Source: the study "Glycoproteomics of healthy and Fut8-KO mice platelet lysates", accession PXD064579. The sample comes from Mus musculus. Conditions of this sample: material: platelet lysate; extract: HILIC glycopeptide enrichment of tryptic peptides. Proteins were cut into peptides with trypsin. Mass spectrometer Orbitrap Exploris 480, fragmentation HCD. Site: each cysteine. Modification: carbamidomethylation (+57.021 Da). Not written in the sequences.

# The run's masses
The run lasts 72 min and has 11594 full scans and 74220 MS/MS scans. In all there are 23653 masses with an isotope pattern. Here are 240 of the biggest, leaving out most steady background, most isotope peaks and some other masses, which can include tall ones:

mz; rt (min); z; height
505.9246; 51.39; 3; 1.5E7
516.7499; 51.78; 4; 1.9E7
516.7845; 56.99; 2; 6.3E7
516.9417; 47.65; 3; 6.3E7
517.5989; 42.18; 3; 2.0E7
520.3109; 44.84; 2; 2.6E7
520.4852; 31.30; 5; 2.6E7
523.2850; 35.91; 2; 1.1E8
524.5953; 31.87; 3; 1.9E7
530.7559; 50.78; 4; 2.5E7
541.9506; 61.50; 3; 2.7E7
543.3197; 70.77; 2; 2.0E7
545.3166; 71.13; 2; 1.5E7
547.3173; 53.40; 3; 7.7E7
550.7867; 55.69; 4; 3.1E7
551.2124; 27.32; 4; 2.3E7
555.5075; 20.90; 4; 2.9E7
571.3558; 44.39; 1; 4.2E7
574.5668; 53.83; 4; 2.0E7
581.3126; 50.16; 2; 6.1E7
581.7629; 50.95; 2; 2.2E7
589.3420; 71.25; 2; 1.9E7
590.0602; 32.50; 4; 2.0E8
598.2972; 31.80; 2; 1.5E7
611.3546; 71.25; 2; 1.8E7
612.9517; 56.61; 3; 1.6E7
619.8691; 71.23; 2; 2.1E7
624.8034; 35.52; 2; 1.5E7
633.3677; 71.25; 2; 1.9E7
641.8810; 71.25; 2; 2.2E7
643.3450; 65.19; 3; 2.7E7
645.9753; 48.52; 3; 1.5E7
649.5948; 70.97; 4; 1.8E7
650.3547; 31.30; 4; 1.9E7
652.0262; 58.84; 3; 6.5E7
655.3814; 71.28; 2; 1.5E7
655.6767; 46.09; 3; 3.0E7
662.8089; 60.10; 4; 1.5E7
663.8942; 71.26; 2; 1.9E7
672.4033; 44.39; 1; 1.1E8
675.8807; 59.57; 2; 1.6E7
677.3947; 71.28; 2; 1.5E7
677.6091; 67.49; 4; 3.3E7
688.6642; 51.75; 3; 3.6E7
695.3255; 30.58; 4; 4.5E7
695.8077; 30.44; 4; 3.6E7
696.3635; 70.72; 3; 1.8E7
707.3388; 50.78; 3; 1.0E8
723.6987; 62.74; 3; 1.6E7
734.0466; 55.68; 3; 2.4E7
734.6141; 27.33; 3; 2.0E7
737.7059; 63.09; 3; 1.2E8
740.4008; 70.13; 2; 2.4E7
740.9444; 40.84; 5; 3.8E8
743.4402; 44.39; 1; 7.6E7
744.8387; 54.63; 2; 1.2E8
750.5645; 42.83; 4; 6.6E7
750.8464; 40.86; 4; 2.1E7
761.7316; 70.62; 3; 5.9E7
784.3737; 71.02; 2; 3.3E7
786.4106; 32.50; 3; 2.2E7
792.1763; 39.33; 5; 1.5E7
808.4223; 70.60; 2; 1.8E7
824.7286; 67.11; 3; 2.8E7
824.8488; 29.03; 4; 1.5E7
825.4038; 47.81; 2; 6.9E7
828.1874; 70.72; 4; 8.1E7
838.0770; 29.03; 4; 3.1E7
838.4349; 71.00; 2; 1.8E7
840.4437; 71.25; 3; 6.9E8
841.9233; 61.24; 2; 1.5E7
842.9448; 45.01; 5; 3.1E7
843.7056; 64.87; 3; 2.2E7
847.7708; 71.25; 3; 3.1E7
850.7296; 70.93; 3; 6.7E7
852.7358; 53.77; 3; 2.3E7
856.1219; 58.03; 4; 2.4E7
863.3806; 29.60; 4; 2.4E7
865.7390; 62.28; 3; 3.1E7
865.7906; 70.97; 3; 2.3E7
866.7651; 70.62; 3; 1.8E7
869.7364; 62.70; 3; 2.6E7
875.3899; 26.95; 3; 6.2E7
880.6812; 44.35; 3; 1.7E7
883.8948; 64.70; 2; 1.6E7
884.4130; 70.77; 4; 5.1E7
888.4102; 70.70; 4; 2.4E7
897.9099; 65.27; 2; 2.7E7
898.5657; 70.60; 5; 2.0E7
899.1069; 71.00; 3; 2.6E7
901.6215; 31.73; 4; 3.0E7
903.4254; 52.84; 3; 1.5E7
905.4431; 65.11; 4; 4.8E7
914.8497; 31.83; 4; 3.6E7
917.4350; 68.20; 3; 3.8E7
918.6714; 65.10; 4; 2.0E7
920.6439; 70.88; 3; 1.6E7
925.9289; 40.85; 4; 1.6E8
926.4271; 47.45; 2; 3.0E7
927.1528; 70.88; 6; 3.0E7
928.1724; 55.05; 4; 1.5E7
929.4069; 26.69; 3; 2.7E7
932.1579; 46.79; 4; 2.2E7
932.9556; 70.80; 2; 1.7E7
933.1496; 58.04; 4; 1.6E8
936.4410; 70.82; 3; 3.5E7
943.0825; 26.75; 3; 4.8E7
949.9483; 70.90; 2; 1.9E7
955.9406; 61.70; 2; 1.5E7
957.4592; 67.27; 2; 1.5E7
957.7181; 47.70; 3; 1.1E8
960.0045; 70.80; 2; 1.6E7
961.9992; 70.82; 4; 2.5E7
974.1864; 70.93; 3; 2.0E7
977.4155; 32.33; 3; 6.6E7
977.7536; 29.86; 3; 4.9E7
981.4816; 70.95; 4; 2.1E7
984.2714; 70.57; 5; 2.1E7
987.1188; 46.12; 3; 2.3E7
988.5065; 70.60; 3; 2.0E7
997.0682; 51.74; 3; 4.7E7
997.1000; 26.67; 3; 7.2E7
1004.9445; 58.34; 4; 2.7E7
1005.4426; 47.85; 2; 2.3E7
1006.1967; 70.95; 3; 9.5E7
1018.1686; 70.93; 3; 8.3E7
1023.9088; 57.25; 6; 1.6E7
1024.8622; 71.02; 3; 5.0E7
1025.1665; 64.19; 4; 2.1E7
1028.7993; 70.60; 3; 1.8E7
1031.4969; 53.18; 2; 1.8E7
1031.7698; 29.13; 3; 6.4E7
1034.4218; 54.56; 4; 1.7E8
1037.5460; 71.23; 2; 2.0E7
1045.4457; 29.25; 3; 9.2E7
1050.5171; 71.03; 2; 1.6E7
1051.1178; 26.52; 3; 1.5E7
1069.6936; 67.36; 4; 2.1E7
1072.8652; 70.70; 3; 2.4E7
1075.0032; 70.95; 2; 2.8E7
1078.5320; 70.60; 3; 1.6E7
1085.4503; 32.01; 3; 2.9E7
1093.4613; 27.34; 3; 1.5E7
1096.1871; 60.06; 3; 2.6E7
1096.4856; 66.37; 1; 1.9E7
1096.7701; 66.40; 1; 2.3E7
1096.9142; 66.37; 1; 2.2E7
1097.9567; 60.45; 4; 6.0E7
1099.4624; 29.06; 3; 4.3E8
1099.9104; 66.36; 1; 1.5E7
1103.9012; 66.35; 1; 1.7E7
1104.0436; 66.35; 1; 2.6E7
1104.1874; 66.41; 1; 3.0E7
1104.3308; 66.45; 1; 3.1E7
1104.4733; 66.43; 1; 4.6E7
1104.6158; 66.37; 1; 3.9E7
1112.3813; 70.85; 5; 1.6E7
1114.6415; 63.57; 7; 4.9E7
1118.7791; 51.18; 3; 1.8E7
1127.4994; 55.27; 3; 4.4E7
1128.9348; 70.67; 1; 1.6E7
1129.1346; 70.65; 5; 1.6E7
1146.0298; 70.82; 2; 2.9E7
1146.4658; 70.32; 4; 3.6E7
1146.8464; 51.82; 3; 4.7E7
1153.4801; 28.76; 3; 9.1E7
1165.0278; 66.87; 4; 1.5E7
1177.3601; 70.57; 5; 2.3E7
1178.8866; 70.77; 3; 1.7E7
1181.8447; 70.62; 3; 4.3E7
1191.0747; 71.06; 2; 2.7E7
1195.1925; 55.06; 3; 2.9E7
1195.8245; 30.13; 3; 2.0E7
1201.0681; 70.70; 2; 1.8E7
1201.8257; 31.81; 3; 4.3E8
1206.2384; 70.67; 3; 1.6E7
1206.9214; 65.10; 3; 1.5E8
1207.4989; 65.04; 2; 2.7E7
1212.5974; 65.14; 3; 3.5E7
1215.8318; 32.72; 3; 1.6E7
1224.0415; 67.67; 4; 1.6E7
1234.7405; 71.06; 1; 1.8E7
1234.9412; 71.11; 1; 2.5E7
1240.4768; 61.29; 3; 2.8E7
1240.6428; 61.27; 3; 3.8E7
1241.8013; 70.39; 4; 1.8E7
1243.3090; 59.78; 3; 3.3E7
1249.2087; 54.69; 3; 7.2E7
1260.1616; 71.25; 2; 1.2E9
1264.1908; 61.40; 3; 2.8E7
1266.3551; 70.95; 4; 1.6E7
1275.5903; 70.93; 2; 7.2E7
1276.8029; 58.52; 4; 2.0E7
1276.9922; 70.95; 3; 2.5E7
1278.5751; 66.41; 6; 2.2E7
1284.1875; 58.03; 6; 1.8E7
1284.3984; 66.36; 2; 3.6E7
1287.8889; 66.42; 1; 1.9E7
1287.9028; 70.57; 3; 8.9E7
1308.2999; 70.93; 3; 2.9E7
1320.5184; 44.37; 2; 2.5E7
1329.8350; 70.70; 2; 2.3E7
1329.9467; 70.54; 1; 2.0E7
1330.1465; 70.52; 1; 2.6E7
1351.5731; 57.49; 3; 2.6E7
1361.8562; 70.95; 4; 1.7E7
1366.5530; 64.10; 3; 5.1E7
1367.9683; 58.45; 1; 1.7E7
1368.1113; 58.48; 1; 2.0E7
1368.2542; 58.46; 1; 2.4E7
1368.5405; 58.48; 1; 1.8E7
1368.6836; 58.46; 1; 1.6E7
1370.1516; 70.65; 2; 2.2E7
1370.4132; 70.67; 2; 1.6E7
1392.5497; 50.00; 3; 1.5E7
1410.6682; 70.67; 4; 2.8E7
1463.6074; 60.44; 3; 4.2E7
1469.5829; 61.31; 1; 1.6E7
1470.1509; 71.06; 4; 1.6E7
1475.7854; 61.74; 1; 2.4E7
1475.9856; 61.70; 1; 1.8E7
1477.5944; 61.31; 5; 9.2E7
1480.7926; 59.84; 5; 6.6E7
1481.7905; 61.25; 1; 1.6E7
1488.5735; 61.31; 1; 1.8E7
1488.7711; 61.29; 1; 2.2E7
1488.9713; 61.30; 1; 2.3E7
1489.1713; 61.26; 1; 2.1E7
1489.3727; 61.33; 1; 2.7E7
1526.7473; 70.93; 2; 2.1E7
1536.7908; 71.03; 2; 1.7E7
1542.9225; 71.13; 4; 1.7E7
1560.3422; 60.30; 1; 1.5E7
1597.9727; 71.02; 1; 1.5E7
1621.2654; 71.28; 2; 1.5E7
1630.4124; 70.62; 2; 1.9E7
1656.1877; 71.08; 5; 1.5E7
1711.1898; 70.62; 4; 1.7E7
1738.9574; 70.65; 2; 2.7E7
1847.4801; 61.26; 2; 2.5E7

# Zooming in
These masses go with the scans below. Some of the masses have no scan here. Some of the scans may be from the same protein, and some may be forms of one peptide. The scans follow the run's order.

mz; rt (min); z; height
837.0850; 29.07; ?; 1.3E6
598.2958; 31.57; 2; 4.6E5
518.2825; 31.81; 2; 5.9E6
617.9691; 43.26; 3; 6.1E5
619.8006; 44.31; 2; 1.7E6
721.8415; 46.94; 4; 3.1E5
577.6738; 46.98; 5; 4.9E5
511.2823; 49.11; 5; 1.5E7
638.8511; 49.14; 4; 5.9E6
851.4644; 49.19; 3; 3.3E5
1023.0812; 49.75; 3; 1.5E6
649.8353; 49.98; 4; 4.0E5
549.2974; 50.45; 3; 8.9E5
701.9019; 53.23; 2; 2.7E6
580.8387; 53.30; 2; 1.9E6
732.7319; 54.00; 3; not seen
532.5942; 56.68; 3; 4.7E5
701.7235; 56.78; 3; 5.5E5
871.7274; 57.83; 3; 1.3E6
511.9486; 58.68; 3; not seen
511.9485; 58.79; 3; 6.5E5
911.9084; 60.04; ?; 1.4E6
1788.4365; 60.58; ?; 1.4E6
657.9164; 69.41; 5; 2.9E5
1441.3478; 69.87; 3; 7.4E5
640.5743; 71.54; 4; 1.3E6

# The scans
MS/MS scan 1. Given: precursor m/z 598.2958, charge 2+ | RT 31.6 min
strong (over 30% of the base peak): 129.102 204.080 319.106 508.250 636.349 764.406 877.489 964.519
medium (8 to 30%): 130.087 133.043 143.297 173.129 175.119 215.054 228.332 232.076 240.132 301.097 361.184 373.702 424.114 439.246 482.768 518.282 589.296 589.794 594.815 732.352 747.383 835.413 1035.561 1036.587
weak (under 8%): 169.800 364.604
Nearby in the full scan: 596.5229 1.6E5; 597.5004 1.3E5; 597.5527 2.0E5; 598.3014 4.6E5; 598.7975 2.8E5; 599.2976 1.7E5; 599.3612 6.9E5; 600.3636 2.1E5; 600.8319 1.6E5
Assignments:
133.043  a(1)
175.119  y(1)
204.080  a(2)
232.076  b(2)
301.097  b(3)-H2O
319.106  b(3)
361.184  y(3)
373.702  y(6)-H2O^2
439.246  y(7)^2
482.768  y(8)^2
508.250  y(4)
518.282  y(9)^2
589.296  parent-H2O^2
589.794  parent-NH3^2
636.349  y(5)
747.383  y(6)-NH3
764.406  y(6)
835.413  b(7)
877.489  y(7)
964.519  y(8)
1035.561  y(9)
Best match: CASIQKFGER (80%) or CASLQKFGER (15%)
Leucine and isoleucine cannot be told apart here.

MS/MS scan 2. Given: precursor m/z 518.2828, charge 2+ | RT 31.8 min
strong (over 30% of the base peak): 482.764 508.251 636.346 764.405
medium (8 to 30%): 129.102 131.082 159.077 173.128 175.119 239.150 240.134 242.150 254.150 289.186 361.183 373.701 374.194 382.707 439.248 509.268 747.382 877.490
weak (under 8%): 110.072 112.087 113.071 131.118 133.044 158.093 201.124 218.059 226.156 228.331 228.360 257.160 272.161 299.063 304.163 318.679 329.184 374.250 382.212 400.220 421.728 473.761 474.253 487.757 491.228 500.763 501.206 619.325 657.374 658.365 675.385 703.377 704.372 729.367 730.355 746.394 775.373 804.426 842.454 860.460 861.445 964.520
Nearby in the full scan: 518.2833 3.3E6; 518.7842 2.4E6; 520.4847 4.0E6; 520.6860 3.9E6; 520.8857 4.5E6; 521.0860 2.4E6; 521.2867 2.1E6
Assignments:
112.087  immonium R-NH3
131.082  a(2)
158.093  y(1)-NH3
159.077  b(2)
173.128  internal-SI-CO
175.119  y(1)
201.124  internal-SI
242.150  internal-IQ
254.150  b(3)-H2O
257.160  internal-QK
272.161  b(3)
304.163  y(2)
318.679  y(5)^2
329.184  internal-SIQ
361.183  y(3)
373.701  y(6)-H2O^2
374.194  y(6)-NH3^2
382.212  b(4)-H2O
382.707  y(6)^2
400.220  b(4)
439.248  y(7)^2
473.761  y(8)-H2O^2
474.253  y(8)-NH3^2
482.764  y(8)^2
491.228  y(4)-NH3
508.251  y(4)
619.325  y(5)-NH3
636.346  y(5)
657.374  b(6)-H2O
675.385  b(6)
746.394  y(6)-H2O
747.382  y(6)-NH3
764.405  y(6)
860.460  y(7)-NH3
861.445  b(8)
877.490  y(7)
964.520  y(8)
Best match: ASIQKFGER (75%) or ASLQKFGER (25%)
Leucine and isoleucine cannot be told apart here.

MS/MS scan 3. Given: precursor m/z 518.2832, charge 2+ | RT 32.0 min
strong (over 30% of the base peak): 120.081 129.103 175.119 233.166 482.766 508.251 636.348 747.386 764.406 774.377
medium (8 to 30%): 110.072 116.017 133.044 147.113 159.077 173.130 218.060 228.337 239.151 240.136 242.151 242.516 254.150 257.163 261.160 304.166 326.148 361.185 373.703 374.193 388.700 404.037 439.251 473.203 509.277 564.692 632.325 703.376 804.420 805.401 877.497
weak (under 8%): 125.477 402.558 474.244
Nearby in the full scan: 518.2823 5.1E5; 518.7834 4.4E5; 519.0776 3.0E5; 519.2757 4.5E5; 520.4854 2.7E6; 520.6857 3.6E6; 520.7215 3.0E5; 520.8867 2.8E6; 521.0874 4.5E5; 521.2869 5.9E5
Assignments:
120.081  immonium F
159.077  b(2)
175.119  y(1)
242.151  internal-IQ
254.150  b(3)-H2O
257.163  internal-QK
304.166  y(2)
361.185  y(3)
373.703  y(6)-H2O^2
374.193  y(6)-NH3^2
439.251  y(7)^2
482.766  y(8)^2
508.251  y(4)
509.277  parent-H2O^2
636.348  y(5)
747.386  y(6)-NH3
764.406  y(6)
877.497  y(7)
Best match: ASIQKFGER (75%) or ASLQKFGER (25%)
Leucine and isoleucine cannot be told apart here.

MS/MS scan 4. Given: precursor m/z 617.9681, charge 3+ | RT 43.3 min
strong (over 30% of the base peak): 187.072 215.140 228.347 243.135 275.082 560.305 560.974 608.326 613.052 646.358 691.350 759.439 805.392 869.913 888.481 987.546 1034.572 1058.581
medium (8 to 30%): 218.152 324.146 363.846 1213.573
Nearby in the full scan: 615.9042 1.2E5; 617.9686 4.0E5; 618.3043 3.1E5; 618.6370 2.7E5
Assignments:
215.140  a(2)
218.152  y(2)
243.135  b(2)
275.082  internal-NC
646.358  y(6)
759.439  y(7)
805.392  y(14)^2
869.913  y(15)^2
888.481  y(8)
987.546  y(9)
1058.581  y(10)
Best match: IENCNYAVELGKNEAK (99%)

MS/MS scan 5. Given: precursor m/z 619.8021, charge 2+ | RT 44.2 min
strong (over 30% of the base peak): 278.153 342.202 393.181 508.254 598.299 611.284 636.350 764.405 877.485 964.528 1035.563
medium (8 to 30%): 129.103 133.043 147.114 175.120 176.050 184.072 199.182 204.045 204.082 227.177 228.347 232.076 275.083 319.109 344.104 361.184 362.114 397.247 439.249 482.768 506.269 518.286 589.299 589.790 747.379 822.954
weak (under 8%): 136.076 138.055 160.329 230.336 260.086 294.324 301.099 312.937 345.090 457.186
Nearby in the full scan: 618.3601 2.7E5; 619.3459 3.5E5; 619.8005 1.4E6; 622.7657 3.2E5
Assignments:
133.043  immonium C(cam)
175.120  y(1)
176.050  a(1)
204.045  b(1)
275.083  b(2)
344.104  b(3)-H2O
361.184  y(3)
362.114  b(3)
439.249  y(7)^2
457.186  b(4)-H2O
482.768  y(8)^2
508.254  y(4)
518.286  y(9)^2
611.284  parent-NH3^2
636.350  y(5)
747.379  y(6)-NH3
764.405  y(6)
877.485  y(7)
964.528  y(8)
1035.563  y(9)
Best match: (carb)-CASIQKFGER (65%) or (carb)-CASLQKFGER (20%)
Leucine and isoleucine cannot be told apart here.

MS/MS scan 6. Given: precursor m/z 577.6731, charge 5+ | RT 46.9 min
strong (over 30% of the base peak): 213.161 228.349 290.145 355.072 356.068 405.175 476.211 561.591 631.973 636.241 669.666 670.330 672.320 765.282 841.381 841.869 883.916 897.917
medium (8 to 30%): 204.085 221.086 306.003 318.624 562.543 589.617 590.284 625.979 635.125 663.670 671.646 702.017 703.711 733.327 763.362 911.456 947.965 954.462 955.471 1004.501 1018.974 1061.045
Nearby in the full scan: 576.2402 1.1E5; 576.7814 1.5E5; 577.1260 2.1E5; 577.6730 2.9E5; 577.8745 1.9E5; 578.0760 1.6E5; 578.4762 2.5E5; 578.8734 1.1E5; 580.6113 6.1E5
Assignments:
213.161  b(2)
290.145  y(2)
318.624  y(5)^2
405.175  y(3)
476.211  y(4)
631.973  b(16)^3
636.241  y(5)
669.666  b(17)^3
765.282  y(6)
Best match: LVTDLTKVHKECCHGDLLECADDR (90%)

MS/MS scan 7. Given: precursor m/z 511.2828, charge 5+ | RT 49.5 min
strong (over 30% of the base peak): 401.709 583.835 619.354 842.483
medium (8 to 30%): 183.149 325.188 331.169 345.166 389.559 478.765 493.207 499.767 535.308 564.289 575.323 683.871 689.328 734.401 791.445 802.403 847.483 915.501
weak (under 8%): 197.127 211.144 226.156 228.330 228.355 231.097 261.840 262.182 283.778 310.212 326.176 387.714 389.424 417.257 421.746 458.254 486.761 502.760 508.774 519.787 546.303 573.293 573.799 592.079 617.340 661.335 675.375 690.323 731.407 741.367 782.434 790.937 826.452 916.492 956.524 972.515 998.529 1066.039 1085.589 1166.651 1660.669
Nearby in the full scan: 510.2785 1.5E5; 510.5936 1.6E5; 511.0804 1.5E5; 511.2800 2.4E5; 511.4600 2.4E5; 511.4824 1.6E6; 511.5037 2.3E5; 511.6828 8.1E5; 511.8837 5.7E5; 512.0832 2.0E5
Assignments:
183.149  internal-PL-CO
197.127  internal-PV
211.144  internal-PL
226.156  internal-PK
231.097  internal-TE
310.212  internal-PVL
325.188  internal-PLN
389.559  y(10)^3
421.746  y(7)^2
478.765  y(8)^2
486.761  b(9)^2
493.207  internal-PEEH
535.308  y(9)^2
546.303  y(4)
575.323  y(10)-NH3^2
583.835  y(10)^2
617.340  y(5)
619.354  y(11)^2
683.871  y(12)^2
689.328  internal-PEEHPV
734.401  y(13)^2
782.434  y(14)-NH3^2
790.937  y(14)^2
791.445  y(14)^2 iso1
842.483  y(7)
847.483  y(15)^2
956.524  y(8)
972.515  b(9)
1085.589  b(10)
1166.651  y(10)
Best match: VAPEEHPVLLTEAPLNPKANREK (99%)

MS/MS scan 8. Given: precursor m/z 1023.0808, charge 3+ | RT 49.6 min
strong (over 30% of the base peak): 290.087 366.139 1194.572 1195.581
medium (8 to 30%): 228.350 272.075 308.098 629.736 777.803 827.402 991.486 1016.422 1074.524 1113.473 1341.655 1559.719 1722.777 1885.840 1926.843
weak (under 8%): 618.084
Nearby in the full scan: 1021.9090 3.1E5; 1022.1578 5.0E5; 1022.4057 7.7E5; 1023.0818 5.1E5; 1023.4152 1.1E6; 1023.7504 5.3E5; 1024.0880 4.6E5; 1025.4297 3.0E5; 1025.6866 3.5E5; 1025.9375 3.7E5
Assignments: none
Best match: none found

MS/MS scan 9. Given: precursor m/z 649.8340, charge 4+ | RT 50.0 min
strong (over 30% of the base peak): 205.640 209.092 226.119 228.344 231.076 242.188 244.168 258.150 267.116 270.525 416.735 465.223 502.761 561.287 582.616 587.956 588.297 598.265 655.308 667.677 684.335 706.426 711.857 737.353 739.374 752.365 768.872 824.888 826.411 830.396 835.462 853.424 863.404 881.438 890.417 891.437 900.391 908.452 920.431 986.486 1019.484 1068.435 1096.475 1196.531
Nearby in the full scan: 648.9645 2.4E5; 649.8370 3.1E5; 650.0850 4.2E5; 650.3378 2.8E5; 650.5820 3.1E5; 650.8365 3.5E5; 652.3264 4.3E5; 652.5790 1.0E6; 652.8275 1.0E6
Assignments:
242.188  b(2)
258.150  y(2)-H2O
587.956  y(14)^3
655.308  y(10)^2
706.426  b(6)
711.857  y(11)^2
768.872  y(12)^2
835.462  b(7)
881.438  y(14)^2
1068.435  y(8)
1196.531  y(9)
Best match: LKHLVDEPQNLIKQNCDQFEK (90%)

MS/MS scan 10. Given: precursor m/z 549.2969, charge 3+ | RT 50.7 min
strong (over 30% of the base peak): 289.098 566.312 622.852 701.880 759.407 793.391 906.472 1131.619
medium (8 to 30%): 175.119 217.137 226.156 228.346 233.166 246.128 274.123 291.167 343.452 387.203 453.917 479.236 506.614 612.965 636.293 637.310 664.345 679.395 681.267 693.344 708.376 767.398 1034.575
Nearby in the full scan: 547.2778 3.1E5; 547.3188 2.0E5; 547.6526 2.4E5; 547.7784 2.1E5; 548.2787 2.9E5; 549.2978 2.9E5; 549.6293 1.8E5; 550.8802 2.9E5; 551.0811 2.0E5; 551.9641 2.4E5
Assignments:
226.156  internal-PK
246.128  internal-CL-CO
274.123  internal-CL
289.098  b(3)
387.203  internal-CLL
506.614  y(12)^3
566.312  y(9)^2
622.852  y(10)^2
664.345  y(5)
679.395  y(11)^2
759.407  y(12)^2
793.391  y(6)
906.472  y(7)
1034.575  y(8)
1131.619  y(9)
Best match: GACLLPKIETMREK (99%)

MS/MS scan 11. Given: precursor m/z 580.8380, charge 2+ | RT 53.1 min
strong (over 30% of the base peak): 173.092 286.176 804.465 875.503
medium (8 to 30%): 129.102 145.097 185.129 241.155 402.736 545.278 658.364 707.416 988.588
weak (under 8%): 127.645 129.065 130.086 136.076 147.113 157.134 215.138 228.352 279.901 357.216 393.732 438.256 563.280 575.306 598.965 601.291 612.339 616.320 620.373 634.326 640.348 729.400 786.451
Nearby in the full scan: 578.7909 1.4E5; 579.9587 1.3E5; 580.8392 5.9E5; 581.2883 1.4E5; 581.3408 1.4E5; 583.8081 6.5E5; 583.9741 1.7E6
Assignments:
129.102  y(1)-H2O
130.086  y(1)-NH3
145.097  a(2)
147.113  y(1)
157.134  internal-AL-CO
173.092  b(2)
185.129  internal-AL
286.176  b(3)
357.216  b(4)
393.732  y(7)-H2O^2
402.736  y(7)^2
438.256  y(8)^2
545.278  internal-PSTMK
620.373  y(5)
658.364  internal-PSTMKI
707.416  y(6)
786.451  y(7)-H2O
804.465  y(7)
875.503  y(8)
988.588  y(9)
Best match: TALAPSTMKIK (99%)

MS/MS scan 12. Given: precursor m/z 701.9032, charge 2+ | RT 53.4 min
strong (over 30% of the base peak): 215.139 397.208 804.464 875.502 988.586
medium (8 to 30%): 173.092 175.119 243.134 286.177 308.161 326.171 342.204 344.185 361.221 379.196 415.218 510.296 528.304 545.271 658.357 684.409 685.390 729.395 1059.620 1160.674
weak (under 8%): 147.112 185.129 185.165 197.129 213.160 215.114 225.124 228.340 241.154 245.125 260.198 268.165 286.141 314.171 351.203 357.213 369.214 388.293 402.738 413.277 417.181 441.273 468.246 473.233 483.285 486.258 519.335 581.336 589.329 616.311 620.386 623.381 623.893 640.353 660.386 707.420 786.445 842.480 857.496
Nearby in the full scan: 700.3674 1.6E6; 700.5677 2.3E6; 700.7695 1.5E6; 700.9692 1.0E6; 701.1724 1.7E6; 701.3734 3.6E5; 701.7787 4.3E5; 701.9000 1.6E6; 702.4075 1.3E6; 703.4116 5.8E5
Compared with scan 11, this peptide measures about 242.13 Da heavier. The peaks in common include scan 11's y(1), y(5), y(6), y(7), y(7)^2, y(8) and y(9). Shifted by that mass: that scan's b(2) to 415.218 (b(4) here), b(3) to 528.304 (b(5) here).
Assignments:
147.112  y(1)
173.092  internal-TA
185.129  internal-AL
215.139  a(2)
225.124  b(2)-H2O
243.134  b(2)
260.198  y(2)
268.165  internal-ITA-H2O
286.141  internal-PST
286.177  internal-ITA
326.171  b(3)-H2O
344.185  b(3)
357.213  internal-TALA
369.214  internal-LAPS
388.293  y(3)
397.208  b(4)-H2O
402.738  y(7)^2
415.218  b(4)
417.181  internal-PSTM
510.296  b(5)-H2O
519.335  y(4)
528.304  b(5)
581.336  b(6)-H2O
620.386  y(5)
658.357  internal-PSTMKI
707.420  y(6)
786.445  y(7)-H2O
804.464  y(7)
857.496  y(8)-H2O
875.502  y(8)
988.586  y(9)
1059.620  y(10)
1160.674  y(11)
Best match: EITALAPSTMKIK (99%)

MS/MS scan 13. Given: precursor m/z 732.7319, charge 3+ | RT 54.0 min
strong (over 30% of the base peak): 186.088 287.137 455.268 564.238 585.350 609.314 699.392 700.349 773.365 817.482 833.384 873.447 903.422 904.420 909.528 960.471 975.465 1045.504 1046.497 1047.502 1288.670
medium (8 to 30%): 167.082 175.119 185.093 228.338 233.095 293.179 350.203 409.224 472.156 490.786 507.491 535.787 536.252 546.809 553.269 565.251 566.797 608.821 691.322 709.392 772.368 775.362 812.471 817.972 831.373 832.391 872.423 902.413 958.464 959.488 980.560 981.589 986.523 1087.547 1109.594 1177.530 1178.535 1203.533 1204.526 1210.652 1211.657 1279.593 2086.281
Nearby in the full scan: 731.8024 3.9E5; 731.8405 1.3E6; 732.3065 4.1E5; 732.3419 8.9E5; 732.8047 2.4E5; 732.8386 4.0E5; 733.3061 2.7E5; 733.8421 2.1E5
Assignments:
175.119  y(1)
293.179  y(5)^2
350.203  y(6)^2
455.268  y(8)^2
490.786  y(9)^2
564.238  b(5)
585.350  y(5)
608.821  b(11)^2
699.392  y(6)
812.471  y(7)
873.447  b(8)
909.528  y(8)
980.560  y(9)
986.523  b(9)
1109.594  y(10)
1210.652  y(11)
1211.657  y(11) iso1
Best match: APEEHPVLLTEAPLNPKANR (99%)

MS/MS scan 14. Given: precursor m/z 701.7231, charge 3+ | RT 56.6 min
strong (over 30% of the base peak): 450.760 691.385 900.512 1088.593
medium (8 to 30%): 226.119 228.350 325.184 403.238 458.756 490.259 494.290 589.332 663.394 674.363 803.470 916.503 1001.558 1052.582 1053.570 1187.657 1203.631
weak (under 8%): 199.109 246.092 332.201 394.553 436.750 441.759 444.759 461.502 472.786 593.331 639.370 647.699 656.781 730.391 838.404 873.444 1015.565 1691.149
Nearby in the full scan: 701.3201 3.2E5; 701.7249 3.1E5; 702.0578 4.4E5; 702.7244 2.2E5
Assignments:
199.109  internal-TP
226.119  internal-PQ
325.184  internal-VPQ
441.759  y(8)-H2O^2
450.760  y(8)^2
458.756  b(7)^2
490.259  y(4)
589.332  y(5)
639.370  internal-PTLVEV
663.394  a(5)
674.363  b(5)-NH3
691.385  b(5)
803.470  y(7)
900.512  y(8)
916.503  b(7)
1001.558  y(9)
1015.565  b(8)
1088.593  y(10)
1187.657  y(11)
1203.631  b(10)
Best match: YTRK(carb)VPQVSTPTLVEVSR (35%) or (carb)-YTRKVPQVSTPTLVEVSR (5%)
The fragments leave the site open.

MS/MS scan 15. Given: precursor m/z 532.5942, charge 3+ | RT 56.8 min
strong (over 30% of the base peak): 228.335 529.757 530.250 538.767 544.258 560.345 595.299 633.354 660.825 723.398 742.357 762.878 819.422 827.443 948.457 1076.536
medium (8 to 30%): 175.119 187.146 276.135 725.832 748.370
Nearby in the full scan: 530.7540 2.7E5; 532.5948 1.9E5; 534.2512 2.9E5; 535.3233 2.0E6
Assignments:
175.119  y(1)
276.135  b(3)
529.757  y(9)-H2O^2
530.250  y(9)-NH3^2
538.767  y(9)^2
595.299  y(10)^2
633.354  y(5)
660.825  y(11)^2
725.832  y(12)-NH3^2
748.370  y(6)
762.878  y(13)^2
819.422  y(7)
948.457  y(8)
1076.536  y(9)
Best match: AGFMLQEADKLGCR (99%)

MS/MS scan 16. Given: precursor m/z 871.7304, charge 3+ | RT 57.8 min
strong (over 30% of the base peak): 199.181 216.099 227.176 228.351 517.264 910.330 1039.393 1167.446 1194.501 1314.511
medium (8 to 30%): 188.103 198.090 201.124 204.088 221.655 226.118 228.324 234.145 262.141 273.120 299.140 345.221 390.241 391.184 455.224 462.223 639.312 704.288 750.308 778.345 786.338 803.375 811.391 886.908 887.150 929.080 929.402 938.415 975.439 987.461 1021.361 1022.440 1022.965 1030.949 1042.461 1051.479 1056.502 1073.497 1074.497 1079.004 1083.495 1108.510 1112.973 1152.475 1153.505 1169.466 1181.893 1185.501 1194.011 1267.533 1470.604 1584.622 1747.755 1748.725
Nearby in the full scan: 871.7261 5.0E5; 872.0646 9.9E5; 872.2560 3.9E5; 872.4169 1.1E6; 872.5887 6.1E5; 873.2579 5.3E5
Assignments:
199.181  a(2)
227.176  b(2)
262.141  y(2)
390.241  b(3)
391.184  y(3)
462.223  y(4)
750.308  y(6)
929.402  y(15)-H2O^2
938.415  y(15)^2
1022.440  y(17)-NH3^2
1030.949  y(17)^2
1039.393  y(8)
1167.446  y(9)
1185.501  y(19)-NH3^2
1194.011  y(19)^2
1314.511  y(10)
1470.604  y(12)
Best match: LLYYANKYNGVFQECCQAEDK (99%)

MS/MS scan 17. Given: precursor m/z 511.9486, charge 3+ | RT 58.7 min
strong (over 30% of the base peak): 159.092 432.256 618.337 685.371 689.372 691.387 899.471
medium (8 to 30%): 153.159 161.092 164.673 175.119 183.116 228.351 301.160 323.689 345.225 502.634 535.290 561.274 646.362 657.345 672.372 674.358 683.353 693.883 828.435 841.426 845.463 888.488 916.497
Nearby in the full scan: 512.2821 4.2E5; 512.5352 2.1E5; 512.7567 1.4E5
Assignments:
159.092  immonium W
175.119  y(1)
301.160  y(5)-NH3^2
345.225  y(3)
432.256  y(4)
561.274  b(5)
618.337  y(5)
646.362  a(6)
674.358  b(6)
685.371  y(12)-NH3^2
689.372  y(6)
693.883  y(12)^2
828.435  b(7)-NH3
845.463  b(7)
899.471  b(8)-NH3
916.497  b(8)
Best match: FGERALK(carb)AWSVAR (90%)

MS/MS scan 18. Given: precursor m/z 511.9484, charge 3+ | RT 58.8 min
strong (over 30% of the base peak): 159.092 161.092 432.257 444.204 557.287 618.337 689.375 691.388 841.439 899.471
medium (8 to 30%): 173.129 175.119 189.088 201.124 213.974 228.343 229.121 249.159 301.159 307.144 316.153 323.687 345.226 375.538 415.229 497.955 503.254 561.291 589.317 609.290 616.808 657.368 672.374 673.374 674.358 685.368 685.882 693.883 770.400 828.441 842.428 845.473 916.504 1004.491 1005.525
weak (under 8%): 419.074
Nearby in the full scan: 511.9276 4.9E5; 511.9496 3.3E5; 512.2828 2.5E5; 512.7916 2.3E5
Same precursor as scan 17 and at about the same time. Recurring here: scan 17's b(7), b(8), y(1), y(3), y(4), y(5), y(6) and y(12)^2.
Assignments:
159.092  immonium W
175.119  y(1)
301.159  y(5)-NH3^2
345.226  y(3)
415.229  y(4)-NH3
432.257  y(4)
618.337  y(5)
674.358  b(6)
685.368  y(12)-NH3^2
689.375  y(6)
693.883  y(12)^2
828.441  b(7)-NH3
845.473  b(7)
899.471  b(8)-NH3
916.504  b(8)
Best match: FGERALK(carb)AWSVAR (90%)

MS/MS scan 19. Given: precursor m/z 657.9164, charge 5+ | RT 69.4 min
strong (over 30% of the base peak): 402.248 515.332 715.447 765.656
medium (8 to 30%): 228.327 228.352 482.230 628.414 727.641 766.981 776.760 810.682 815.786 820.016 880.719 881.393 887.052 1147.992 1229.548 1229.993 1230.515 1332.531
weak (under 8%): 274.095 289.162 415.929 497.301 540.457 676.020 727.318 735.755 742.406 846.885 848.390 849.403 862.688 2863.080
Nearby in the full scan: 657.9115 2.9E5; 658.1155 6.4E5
Assignments:
289.162  y(2)
402.248  y(3)
482.230  b(8)^2
515.332  y(4)
628.414  y(5)
715.447  y(6)
727.318  b(18)^3
765.656  b(19)^3
820.016  b(20)^3
846.885  b(14)^2
1147.992  b(19)^2
Best match: VGTRCCTKPESERMPCTEDYLSLILNR (90%)

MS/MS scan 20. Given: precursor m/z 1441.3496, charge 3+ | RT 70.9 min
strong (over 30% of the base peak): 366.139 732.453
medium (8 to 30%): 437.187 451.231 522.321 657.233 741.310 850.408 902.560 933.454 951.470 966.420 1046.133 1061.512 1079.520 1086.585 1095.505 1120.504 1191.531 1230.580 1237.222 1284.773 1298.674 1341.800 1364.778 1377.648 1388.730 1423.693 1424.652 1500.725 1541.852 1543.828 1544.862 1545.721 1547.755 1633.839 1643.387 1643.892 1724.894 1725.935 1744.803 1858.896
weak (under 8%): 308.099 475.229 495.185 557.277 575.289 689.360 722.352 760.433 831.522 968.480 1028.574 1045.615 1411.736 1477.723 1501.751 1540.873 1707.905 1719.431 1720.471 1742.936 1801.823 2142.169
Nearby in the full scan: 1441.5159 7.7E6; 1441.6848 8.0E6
Assignments:
437.187  b(3)
475.229  y(4)
689.360  y(6)
951.470  y(17)-NH3^2
1086.585  y(10)
1298.674  y(12)
1411.736  y(13)
1477.723  y(28)^2
1801.823  y(33)^2
1858.896  b(34)-H2O^2
Best match: LCYVALDFEQEMATAASSSSLEKSYELPDGQVITIGNER (60%)

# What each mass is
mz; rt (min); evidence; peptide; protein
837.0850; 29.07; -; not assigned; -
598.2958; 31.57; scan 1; CASIQKFGER (I or L uncertain); ALB of Bos taurus, a contaminant
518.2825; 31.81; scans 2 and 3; ASIQKFGER (I or L uncertain); ALB of Bos taurus, a contaminant
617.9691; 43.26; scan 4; IENCNYAVELGKNEAK; Pls1
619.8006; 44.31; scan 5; (carb)-CASIQKFGER (I or L uncertain); ALB of Bos taurus, a contaminant
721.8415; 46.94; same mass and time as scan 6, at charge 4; LVTDLTKVHKECCHGDLLECADDR; ALB of Bos taurus, a contaminant
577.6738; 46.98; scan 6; LVTDLTKVHKECCHGDLLECADDR; ALB of Bos taurus, a contaminant
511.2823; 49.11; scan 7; VAPEEHPVLLTEAPLNPKANREK; Actg1 (or a close relative)
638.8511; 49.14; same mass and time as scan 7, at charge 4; VAPEEHPVLLTEAPLNPKANREK; Actg1 (or a close relative)
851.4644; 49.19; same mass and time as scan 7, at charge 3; VAPEEHPVLLTEAPLNPKANREK; Actg1 (or a close relative)
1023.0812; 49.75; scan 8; not assigned; -
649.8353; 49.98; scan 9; LKHLVDEPQNLIKQNCDQFEK; ALB of Bos taurus, a contaminant
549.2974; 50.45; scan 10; GACLLPKIETMREK; ALB of Bos taurus, a contaminant
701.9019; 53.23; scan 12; EITALAPSTMKIK; Actg1 (or a close relative)
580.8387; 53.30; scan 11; TALAPSTMKIK; Actg1 (or a close relative)
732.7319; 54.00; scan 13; APEEHPVLLTEAPLNPKANR; Actg1 (or a close relative)
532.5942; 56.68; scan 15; AGFMLQEADKLGCR; Pls1
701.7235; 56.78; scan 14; YTRK(carb)VPQVSTPTLVEVSR (only a guess); ALB of Bos taurus, a contaminant, if the peptide is right
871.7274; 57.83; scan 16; LLYYANKYNGVFQECCQAEDK; ALB of Bos taurus, a contaminant
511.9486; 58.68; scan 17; FGERALK(carb)AWSVAR; ALB of Bos taurus, a contaminant
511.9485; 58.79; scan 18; FGERALK(carb)AWSVAR; ALB of Bos taurus, a contaminant
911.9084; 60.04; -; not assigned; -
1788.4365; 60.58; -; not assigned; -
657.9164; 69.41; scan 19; VGTRCCTKPESERMPCTEDYLSLILNR; ALB of Bos taurus, a contaminant
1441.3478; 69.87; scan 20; LCYVALDFEQEMATAASSSSLEKSYELPDGQVITIGNER (uncertain); Actg1 (or a close relative), if the peptide is right
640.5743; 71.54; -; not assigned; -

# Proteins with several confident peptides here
- Scans 1, 2, 3, 5, 6, 9, 10, 16, 17, 18 and 19: 8 peptides of Albumin (ALB, P02769, Bos taurus), a common contaminant. These scans cover residues 177-211, 223-241, 257-280, 400-420 and 456-482 of its 607 residues. Scan 14 may belong here too.
- Scans 4 and 15: 2 peptides of Plastin-1 (Pls1, Q3V0K9). These scans cover residues 336-349 and 459-474 of its 630 residues.
- Scans 7, 11, 12 and 13: 4 peptides of Actin, cytoplasmic 2 (Actg1, P63260). These scans cover residues 96-118 and 316-328 of its 375 residues. Each could also come from a close relative. Scan 20 may belong here too.